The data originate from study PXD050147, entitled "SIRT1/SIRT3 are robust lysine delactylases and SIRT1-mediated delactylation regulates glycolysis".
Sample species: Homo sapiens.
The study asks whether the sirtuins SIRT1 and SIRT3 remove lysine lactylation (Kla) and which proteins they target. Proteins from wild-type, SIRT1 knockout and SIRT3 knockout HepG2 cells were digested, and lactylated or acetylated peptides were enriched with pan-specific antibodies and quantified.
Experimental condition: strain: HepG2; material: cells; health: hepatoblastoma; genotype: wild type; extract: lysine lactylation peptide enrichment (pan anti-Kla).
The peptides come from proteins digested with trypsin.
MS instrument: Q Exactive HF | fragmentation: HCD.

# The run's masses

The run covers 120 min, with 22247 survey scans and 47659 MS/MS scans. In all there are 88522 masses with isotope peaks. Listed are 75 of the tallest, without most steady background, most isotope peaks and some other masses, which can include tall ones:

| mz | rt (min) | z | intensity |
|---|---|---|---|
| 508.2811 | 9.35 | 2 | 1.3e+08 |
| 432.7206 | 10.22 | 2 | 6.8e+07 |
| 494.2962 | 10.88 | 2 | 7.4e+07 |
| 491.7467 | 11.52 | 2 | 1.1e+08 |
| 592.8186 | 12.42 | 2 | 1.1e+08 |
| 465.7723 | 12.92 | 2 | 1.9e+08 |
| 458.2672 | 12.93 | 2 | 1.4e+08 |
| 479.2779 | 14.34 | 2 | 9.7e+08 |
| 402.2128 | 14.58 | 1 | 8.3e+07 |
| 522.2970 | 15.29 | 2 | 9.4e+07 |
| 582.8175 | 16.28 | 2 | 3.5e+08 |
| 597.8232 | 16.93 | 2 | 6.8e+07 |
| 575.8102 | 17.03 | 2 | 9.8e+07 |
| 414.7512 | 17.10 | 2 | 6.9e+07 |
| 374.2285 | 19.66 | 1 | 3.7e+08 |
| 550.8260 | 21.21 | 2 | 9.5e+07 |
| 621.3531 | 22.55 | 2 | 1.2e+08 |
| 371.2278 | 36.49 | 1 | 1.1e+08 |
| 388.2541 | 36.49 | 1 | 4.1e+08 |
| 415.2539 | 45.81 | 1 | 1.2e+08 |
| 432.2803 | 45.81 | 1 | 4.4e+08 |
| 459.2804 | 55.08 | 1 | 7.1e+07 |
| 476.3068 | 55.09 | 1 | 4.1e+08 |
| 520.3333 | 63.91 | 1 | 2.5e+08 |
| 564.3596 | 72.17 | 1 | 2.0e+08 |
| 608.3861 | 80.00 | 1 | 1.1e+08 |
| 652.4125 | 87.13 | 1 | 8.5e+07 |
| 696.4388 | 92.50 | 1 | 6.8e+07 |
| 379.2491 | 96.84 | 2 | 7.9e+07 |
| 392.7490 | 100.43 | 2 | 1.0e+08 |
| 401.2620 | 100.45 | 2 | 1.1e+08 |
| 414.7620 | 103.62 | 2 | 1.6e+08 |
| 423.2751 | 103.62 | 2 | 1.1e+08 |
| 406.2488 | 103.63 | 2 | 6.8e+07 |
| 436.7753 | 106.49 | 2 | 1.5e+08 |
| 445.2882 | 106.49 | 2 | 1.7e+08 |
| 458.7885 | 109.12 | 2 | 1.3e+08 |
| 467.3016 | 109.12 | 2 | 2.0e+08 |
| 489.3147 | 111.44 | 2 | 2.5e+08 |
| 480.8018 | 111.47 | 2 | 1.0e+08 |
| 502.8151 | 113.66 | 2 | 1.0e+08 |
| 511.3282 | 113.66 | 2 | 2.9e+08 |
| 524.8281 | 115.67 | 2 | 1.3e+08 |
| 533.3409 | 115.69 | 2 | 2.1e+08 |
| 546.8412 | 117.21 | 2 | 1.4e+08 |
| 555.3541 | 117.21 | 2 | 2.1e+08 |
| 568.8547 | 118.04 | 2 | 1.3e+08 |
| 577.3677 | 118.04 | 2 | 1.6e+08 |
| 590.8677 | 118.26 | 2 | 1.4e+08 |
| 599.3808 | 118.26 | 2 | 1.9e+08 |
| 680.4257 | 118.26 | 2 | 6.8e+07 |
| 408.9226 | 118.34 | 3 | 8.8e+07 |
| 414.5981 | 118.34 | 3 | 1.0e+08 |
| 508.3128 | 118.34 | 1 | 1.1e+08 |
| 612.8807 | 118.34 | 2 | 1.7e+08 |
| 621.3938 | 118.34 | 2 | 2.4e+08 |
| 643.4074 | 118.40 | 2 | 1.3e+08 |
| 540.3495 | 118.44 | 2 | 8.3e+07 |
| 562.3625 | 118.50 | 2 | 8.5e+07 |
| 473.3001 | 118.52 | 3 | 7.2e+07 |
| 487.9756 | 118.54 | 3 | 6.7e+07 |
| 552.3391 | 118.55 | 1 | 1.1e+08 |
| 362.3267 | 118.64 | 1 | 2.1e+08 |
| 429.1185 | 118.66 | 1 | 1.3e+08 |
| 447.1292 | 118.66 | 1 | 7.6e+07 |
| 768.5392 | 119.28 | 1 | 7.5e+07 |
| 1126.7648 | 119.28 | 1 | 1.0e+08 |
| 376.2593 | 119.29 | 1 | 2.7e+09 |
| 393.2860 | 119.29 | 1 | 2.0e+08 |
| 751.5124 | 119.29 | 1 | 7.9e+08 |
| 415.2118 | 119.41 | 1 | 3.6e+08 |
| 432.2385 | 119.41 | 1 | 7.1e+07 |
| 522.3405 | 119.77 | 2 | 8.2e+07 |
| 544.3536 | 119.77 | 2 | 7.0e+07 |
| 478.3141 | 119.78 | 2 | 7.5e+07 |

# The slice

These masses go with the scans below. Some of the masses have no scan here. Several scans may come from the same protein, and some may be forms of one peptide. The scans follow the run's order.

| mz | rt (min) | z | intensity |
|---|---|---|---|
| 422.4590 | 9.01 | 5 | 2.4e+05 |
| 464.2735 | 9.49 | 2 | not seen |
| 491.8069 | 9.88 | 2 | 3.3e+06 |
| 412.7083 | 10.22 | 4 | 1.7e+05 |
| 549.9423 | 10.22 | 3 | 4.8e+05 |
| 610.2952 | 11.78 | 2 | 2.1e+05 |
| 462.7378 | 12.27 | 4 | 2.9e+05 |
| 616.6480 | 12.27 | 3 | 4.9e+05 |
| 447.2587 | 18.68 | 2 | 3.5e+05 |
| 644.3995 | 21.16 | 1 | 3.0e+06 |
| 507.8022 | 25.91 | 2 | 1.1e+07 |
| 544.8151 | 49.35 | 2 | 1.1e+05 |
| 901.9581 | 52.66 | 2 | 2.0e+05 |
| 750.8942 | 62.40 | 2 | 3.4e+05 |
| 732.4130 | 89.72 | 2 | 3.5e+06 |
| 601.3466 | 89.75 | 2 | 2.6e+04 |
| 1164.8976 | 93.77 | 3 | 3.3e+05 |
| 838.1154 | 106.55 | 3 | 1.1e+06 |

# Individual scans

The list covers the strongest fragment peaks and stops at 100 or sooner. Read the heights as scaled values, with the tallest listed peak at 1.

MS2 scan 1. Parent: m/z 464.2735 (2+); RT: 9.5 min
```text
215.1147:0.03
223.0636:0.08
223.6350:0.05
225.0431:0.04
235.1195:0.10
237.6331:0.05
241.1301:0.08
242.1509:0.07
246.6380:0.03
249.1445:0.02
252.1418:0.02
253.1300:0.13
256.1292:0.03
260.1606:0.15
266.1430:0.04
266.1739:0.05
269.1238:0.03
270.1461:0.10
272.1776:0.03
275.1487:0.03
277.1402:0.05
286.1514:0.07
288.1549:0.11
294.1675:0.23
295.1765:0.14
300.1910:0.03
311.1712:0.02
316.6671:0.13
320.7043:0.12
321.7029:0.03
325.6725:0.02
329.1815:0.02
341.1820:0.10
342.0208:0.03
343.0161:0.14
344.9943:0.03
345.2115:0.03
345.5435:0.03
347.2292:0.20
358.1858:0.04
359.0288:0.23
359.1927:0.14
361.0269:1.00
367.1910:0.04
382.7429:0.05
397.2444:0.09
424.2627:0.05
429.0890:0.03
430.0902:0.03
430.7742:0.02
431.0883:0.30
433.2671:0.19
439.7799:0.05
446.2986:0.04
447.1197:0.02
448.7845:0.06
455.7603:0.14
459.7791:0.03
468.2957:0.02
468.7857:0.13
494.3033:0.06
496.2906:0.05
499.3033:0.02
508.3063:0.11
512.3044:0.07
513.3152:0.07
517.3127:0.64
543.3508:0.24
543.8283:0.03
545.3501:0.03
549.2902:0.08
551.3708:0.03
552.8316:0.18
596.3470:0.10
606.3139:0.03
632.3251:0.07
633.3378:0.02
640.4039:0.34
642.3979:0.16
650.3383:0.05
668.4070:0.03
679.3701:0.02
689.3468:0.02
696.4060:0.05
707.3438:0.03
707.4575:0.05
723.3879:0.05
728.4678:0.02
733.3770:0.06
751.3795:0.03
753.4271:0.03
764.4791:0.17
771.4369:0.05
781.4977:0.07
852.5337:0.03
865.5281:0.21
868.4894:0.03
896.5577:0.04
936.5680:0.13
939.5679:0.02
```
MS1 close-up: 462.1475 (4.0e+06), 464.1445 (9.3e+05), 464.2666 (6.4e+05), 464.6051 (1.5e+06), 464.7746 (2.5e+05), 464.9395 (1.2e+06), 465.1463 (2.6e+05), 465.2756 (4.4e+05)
First choice: REPLK[Lactyl]GR, 40%
Protein: Lamina-associated polypeptide 2, isoforms beta/gamma (TMPO, P42167), if the peptide is right
Peaks accounted for: 642.3979 [y5], 455.7603 [p-17^2+], 286.1514 [b2], 696.4060 [b5], 496.2906 [b4], 771.4369 [y6], 215.1147 [y2-17], 753.4271 [b6], 321.7029 [y5^2+], 269.1238 [b2-17], 668.4070 [a5], 545.3501 [y4], 679.3701 [b5-17], 468.2957 [a4]

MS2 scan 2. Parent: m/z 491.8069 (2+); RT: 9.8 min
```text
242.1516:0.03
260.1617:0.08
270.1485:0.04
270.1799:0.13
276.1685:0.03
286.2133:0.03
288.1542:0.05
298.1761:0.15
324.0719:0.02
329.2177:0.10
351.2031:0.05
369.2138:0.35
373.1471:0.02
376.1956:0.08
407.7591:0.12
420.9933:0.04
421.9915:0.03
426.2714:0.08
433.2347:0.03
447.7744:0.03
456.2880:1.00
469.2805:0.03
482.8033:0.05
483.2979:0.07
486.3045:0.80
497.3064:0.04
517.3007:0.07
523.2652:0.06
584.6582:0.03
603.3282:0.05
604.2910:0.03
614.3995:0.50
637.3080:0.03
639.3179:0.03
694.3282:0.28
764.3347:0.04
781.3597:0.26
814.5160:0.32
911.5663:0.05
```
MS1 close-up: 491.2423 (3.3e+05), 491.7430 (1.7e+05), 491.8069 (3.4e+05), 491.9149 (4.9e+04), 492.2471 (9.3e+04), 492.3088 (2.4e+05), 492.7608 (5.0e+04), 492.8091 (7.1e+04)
First choice: APK[Lactyl]KPLTR, 75%
Protein: Lamina-associated polypeptide 2, isoforms beta/gamma (TMPO, P42167), if the peptide is right
Peaks accounted for: 456.2880 [y7^2+], 486.3045 [y4], 614.3995 [y5], 369.2138 [b3], 814.5160 [y6], 298.1761 [internal PK[Lactyl]], 270.1799 [internal PK[Lactyl]-28], 407.7591 [y6^2+], 329.2177 [internal K[Lactyl]K], 426.2714 [internal PK[Lactyl]K], 483.2979 [p-17^2+], 482.8033 [p-18^2+], 351.2031 [b3-18], 911.5663 [y7], 497.3064 [b4], 469.2805 [y4-17], 276.1685 [y2], 447.7744 [y7-17^2+]

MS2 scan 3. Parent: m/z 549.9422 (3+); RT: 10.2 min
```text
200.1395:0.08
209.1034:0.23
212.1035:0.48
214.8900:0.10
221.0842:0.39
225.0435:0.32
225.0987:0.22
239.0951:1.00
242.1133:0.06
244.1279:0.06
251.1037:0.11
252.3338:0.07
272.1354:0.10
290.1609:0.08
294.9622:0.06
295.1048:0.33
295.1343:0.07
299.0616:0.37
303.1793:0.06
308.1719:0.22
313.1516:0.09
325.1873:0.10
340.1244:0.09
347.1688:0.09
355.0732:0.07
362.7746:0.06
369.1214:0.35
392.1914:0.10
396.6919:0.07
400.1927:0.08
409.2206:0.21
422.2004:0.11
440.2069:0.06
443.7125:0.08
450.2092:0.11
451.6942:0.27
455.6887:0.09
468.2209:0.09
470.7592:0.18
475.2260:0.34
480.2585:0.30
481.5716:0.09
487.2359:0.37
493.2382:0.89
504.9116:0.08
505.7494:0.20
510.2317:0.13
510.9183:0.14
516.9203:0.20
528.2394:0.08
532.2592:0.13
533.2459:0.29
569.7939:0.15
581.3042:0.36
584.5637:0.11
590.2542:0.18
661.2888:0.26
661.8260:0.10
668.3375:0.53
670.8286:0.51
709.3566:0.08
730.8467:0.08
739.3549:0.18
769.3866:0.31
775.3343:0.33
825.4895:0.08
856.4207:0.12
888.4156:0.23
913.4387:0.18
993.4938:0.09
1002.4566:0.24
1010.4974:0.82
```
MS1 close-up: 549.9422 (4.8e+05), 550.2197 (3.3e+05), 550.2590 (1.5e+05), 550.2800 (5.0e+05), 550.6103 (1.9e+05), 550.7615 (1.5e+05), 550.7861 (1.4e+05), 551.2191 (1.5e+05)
First choice: VAHSDKPGSTSTASFR, 99%
Protein: Vesicle-associated membrane protein-associated protein A (VAPA, Q9P0L0)
Peaks accounted for: 493.2382 [y14^3+], 1010.4974 [y10], 668.3375 [y6], 670.8286 [y13^2+], 581.3042 [y5], 769.3866 [y7], 480.2585 [y4], 308.1719 [b3], 409.2206 [y3], 505.7494 [y10^2+], 516.9203 [y15^3+], 739.3549 [y14^2+], 913.4387 [y9], 569.7939 [y11^2+], 510.2317 [b5], 856.4207 [y8], 392.1914 [y3-17], 661.8260 [y13-18^2+], 340.1244 [internal HSD], 468.2209 [internal HSDK], 290.1609 [b3-18], 730.8467 [y14-17^2+], 242.1133 [internal PGS]

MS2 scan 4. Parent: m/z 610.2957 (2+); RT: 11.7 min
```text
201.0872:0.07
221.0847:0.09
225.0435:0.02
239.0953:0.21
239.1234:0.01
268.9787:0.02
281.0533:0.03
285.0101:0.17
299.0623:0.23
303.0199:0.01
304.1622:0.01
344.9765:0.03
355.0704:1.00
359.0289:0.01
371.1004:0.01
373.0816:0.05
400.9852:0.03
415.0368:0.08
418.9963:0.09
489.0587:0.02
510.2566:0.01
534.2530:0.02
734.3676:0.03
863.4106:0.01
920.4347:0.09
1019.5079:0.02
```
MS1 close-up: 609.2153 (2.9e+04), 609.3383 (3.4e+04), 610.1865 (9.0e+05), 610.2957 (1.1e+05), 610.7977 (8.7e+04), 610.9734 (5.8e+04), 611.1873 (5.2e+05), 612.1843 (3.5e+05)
First choice: AEVGEK[Lactyl]TEER, 40%
Protein: Lamina-associated polypeptide 2, isoforms beta/gamma (TMPO, P42167), if the peptide is right
Peaks accounted for: 920.4347 [y7], 201.0872 [b2], 734.3676 [y5], 1019.5079 [y8], 534.2530 [y4], 510.2566 [y8^2+], 304.1622 [y2], 863.4106 [y6]

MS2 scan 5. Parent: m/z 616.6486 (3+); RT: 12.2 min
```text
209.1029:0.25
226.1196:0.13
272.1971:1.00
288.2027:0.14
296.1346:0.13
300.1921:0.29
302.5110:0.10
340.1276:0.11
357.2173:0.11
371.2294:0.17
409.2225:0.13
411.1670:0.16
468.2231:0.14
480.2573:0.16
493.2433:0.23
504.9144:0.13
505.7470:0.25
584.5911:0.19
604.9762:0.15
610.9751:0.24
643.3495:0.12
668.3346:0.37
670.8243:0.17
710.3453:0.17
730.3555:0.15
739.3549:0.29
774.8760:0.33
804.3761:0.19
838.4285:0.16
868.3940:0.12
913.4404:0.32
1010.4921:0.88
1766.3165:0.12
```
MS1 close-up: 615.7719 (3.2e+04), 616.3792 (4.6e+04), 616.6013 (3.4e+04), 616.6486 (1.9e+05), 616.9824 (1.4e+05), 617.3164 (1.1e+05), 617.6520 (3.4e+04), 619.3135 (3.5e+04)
Compared with scan 3, this peptide measures about 200.12 Da heavier. Recurring here: that scan's y4, y6, y9, y10, y10^2+, y13^2+, y14^2+ and y14^3+. Moved by the same mass: scan 3's b5 to 710.3453 (b6 here).
First choice: K[Lactyl]VAHSDKPGSTSTASFR, 90%
Protein: Vesicle-associated membrane protein-associated protein A (VAPA, Q9P0L0)
Peaks accounted for: 272.1971 [a2], 1010.4921 [y10], 668.3346 [y6], 774.8760 [y15^2+], 913.4404 [y9], 300.1921 [b2], 739.3549 [y14^2+], 209.1029 [internal AH], 505.7470 [y10^2+], 610.9751 [p-17^3+], 493.2433 [y14^3+], 371.2294 [b3], 670.8243 [y13^2+], 710.3453 [b6], 480.2573 [y4], 730.3555 [y14-18^2+], 468.2231 [internal HSDK], 409.2225 [y3], 296.1346 [internal AHS], 340.1276 [internal HSD]

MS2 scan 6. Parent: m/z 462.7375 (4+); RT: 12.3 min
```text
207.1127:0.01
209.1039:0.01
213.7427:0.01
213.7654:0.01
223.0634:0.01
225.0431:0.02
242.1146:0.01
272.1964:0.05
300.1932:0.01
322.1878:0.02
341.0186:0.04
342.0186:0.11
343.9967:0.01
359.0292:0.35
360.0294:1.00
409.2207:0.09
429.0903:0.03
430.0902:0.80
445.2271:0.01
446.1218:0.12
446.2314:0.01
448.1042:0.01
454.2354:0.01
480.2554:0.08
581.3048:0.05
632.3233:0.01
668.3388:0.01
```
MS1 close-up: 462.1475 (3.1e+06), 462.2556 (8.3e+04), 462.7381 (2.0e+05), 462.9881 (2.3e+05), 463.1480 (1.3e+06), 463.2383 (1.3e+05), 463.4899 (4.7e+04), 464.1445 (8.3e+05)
First choice: K[Lactyl]VAHSDKPGSTSTASFR, 35%
Protein: Vesicle-associated membrane protein-associated protein A (VAPA, Q9P0L0), if the peptide is right
Peaks accounted for: 409.2207 [y3], 480.2554 [y4], 272.1964 [a2], 581.3048 [y5], 322.1878 [y2], 668.3388 [y6], 300.1932 [b2]

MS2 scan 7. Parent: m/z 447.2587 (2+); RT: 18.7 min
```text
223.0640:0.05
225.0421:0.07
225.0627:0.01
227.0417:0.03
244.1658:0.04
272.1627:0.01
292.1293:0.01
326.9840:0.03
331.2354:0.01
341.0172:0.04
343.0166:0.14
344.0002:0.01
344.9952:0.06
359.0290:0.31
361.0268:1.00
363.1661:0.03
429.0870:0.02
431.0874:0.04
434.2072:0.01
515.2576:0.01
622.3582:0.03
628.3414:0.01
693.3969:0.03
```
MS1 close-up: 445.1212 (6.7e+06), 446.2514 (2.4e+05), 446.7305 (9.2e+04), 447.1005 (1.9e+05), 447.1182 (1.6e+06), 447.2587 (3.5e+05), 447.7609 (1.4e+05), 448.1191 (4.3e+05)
First choice: K[Lactyl]AYQALK, 40%
Protein: Ribosomal protein uL30-like (RPL7L1, Q6DKI1), if the peptide is right
Peaks accounted for: 244.1658 [a2], 693.3969 [y6], 622.3582 [y5], 331.2354 [y3], 272.1627 [b2]

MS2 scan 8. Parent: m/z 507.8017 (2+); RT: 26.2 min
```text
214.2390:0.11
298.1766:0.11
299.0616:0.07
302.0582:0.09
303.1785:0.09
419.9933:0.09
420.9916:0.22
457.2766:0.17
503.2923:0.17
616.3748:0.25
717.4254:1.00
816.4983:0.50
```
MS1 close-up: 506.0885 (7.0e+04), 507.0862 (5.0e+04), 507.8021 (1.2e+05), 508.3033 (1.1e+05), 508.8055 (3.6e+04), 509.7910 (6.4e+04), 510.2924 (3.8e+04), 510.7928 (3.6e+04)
First choice: TPVTLK[Lactyl]QR, 90%
Protein: Lamina-associated polypeptide 2, isoforms beta/gamma (TMPO, P42167)
Peaks accounted for: 717.4254 [y5], 816.4983 [y6], 616.3748 [y4], 457.2766 [y7^2+], 503.2923 [y3], 298.1766 [b3], 303.1785 [y2]

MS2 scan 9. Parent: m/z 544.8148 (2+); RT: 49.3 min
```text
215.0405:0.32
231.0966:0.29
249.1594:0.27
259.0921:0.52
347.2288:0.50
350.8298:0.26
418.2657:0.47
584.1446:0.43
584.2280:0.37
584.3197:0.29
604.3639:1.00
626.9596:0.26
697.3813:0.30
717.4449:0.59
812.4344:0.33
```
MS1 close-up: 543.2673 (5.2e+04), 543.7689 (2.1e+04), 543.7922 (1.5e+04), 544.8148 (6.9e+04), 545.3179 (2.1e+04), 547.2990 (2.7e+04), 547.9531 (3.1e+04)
First choice: EEILSVAK[Lactyl]K, 85%
Protein: Lymphoid-specific helicase (HELLS, Q9NRZ9)
Peaks accounted for: 604.3639 [y5], 717.4449 [y6], 259.0921 [b2], 347.2288 [y2], 418.2657 [y3], 231.0966 [a2]

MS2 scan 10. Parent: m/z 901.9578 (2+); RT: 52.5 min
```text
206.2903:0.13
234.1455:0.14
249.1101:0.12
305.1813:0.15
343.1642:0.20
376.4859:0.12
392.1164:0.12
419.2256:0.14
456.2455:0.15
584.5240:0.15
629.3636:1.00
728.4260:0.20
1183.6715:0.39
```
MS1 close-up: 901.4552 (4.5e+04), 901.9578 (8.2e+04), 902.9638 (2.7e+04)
First choice: LNDM[Oxidation]EPSK[Lactyl]AVPLNASK as its M+1 isotope, 40%
Protein: Vesicle-associated membrane protein-associated protein A (VAPA, Q9P0L0), if the peptide is right
Peaks accounted for: 629.3636 [y6], 1183.6715 [y11], 728.4260 [y7], 343.1642 [b3], 305.1813 [y3], 456.2455 [internal PSK[Lactyl]A], 419.2256 [y4], 234.1455 [y2], 392.1164 [internal DM[Oxidation]E]

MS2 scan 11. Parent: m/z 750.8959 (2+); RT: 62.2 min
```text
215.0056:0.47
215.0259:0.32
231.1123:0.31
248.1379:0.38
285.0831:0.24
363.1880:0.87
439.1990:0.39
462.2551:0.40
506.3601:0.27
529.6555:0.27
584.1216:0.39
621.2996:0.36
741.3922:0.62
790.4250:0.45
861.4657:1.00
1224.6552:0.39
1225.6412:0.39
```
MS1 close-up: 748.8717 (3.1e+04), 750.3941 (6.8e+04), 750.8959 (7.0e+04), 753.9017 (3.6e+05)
First choice: QFYK[Lactyl]ASQLVSEK as its M+1 isotope, 90%
Protein: Endophilin-A2 (SH3GL1, Q99961)
Peaks accounted for: 861.4657 [y8], 363.1880 [y3], 741.3922 [p-18^2+], 790.4250 [y7], 462.2551 [y4], 1224.6552 [y10], 439.1990 [b3], 248.1379 [a2], 621.2996 [b4-18]

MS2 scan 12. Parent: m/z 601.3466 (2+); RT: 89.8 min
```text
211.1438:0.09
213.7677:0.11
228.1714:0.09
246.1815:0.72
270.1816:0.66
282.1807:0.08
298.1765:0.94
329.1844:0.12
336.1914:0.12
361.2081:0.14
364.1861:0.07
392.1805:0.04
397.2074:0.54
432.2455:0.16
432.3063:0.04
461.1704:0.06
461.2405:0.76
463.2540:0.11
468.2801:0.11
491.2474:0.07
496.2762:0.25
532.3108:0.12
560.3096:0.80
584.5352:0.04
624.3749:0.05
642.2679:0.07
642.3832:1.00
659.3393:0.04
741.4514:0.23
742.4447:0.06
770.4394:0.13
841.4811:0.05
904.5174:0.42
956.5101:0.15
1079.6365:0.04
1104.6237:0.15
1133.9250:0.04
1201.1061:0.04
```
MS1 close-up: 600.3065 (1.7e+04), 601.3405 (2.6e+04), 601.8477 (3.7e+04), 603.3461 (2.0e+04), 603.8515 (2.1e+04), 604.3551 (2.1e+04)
First choice: PK[Lactyl]YVPLADVK, 90%
Protein: Lamina-associated polypeptide 2, isoforms beta/gamma (TMPO, P42167)
Peaks accounted for: 642.3832 [y6], 298.1765 [b2], 560.3096 [b4], 461.2405 [b3], 246.1815 [y2], 270.1816 [a2], 397.2074 [internal PLAD], 904.5174 [y8], 496.2762 [internal PLADV], 741.4514 [y7], 432.2455 [y4], 1104.6237 [y9], 956.5101 [b8], 361.2081 [y3], 770.4394 [b6], 336.1914 [internal K[Lactyl]Y-28], 329.1844 [b5^2+], 532.3108 [a4], 463.2540 [internal K[Lactyl]YV], 228.1714 [y2-18], 211.1438 [internal PL], 282.1807 [internal PLA], 364.1861 [internal K[Lactyl]Y], 841.4811 [b7], 624.3749 [y6-18]

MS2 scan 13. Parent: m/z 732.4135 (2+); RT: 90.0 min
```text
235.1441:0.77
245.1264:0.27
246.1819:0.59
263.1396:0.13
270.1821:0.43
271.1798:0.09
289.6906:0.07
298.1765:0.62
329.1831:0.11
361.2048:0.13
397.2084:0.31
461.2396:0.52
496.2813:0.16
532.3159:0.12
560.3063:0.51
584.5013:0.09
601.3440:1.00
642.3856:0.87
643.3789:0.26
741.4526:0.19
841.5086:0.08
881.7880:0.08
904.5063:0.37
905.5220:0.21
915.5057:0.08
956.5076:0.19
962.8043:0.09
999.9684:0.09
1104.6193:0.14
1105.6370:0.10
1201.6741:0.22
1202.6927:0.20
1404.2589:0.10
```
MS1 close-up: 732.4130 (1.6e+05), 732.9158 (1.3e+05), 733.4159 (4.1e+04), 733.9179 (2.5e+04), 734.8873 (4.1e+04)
Relative to scan 12, the neutral mass is about 262.13 Da heavier. Recurring here: that scan's y2, y3, y6, y7, y8 and y9. Moved by the same mass: scan 12's b2 to 560.3063 (b4 here).
First choice: YVPK[Lactyl]YVPLADVK, 90%
Protein: Lamina-associated polypeptide 2, isoforms beta/gamma (TMPO, P42167)
Peaks accounted for: 601.3440 [y10^2+], 642.3856 [y6], 235.1441 [a2], 298.1765 [internal PK[Lactyl]], 246.1819 [y2], 461.2396 [internal PK[Lactyl]Y], 560.3063 [b4], 270.1821 [internal PK[Lactyl]-28], 904.5063 [y8], 397.2084 [internal PLAD], 245.1264 [b2-18], 1201.6741 [y10], 741.4526 [y7], 1104.6193 [y9], 263.1396 [b2], 361.2048 [y3], 532.3159 [a4]

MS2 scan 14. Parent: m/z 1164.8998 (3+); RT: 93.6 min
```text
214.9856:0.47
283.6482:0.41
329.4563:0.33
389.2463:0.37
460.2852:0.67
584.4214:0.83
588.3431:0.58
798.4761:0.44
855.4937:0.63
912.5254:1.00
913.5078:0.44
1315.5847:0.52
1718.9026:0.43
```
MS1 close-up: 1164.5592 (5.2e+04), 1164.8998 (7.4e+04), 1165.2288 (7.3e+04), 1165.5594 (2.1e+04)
First choice: VEHNQSYSQAGITETEWTSGSSK[Lactyl]GGPLQALTR as its M+1 isotope, 35%
Protein: Lamina-associated polypeptide 2, isoforms beta/gamma (TMPO, P42167), if the peptide is right
Peaks accounted for: 912.5254 [y9], 460.2852 [y4], 855.4937 [y8], 588.3431 [y5], 798.4761 [y7], 389.2463 [y3]

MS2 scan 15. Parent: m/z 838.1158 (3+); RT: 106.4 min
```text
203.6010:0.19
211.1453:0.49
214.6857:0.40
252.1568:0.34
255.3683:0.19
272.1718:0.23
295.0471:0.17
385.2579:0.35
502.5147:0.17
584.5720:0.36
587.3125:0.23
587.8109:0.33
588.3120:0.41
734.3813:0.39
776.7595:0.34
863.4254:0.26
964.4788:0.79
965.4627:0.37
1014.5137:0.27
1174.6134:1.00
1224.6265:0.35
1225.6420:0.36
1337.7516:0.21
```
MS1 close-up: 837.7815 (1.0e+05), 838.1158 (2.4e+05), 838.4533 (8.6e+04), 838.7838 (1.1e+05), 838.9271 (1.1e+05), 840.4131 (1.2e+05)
First choice: VTGNFK[Lactyl]HASPILPITEFSDIPR as its M+1 isotope, 40%
Protein: Lamina-associated polypeptide 2, isoforms beta/gamma (TMPO, P42167), if the peptide is right
Peaks accounted for: 1174.6134 [y10], 964.4788 [y8], 211.1453 [internal PI], 588.3120 [y10^2+ iso1], 734.3813 [y6], 385.2579 [y3], 1224.6265 [b11], 587.8109 [y10^2+], 1014.5137 [b9], 863.4254 [y7], 587.3125 [y5], 272.1718 [y2]

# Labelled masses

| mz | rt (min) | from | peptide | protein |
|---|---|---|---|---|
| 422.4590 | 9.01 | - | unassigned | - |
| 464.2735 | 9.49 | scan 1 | REPLK[Lactyl]GR (only a guess) | TMPO, if the peptide is right |
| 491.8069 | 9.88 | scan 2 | APK[Lactyl]KPLTR (uncertain) | TMPO, if the peptide is right |
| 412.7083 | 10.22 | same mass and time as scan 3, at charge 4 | VAHSDKPGSTSTASFR | VAPA |
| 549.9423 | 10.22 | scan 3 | VAHSDKPGSTSTASFR | VAPA |
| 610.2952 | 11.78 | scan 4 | AEVGEK[Lactyl]TEER (only a guess) | TMPO, if the peptide is right |
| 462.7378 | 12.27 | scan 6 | K[Lactyl]VAHSDKPGSTSTASFR (only a guess) | VAPA, if the peptide is right |
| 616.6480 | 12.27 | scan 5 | K[Lactyl]VAHSDKPGSTSTASFR | VAPA |
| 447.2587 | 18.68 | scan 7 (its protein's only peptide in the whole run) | K[Lactyl]AYQALK (only a guess) | RPL7L1, if the peptide is right (rests on one peptide) |
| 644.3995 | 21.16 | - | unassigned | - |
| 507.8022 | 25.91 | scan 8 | TPVTLK[Lactyl]QR | TMPO |
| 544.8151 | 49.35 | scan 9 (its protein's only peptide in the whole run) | EEILSVAK[Lactyl]K | HELLS (rests on one peptide) |
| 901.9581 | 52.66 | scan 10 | LNDM[Oxidation]EPSK[Lactyl]AVPLNASK as its M+1 isotope (only a guess) | VAPA, if the peptide is right |
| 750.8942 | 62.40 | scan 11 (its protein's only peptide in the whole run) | QFYK[Lactyl]ASQLVSEK as its M+1 isotope | SH3GL1 (rests on one peptide) |
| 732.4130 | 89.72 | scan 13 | YVPK[Lactyl]YVPLADVK | TMPO |
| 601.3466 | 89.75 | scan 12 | PK[Lactyl]YVPLADVK | TMPO |
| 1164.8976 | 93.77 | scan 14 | VEHNQSYSQAGITETEWTSGSSK[Lactyl]GGPLQALTR as its M+1 isotope (only a guess) | TMPO, if the peptide is right |
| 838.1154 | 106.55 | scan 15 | VTGNFK[Lactyl]HASPILPITEFSDIPR as its M+1 isotope (only a guess) | TMPO, if the peptide is right |

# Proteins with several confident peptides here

- Scans 3 and 5: 2 peptides of Vesicle-associated membrane protein-associated protein A (VAPA, Q9P0L0). These scans cover residues 205-221 of its 249 residues. Scans 6 and 10 may belong here too.
- Scans 8, 12 and 13: 3 peptides of Lamina-associated polypeptide 2, isoforms beta/gamma (TMPO, P42167). These scans cover residues 208-215 and 390-401 of its 454 residues. Scans 1, 2, 4, 14 and 15 may belong here too.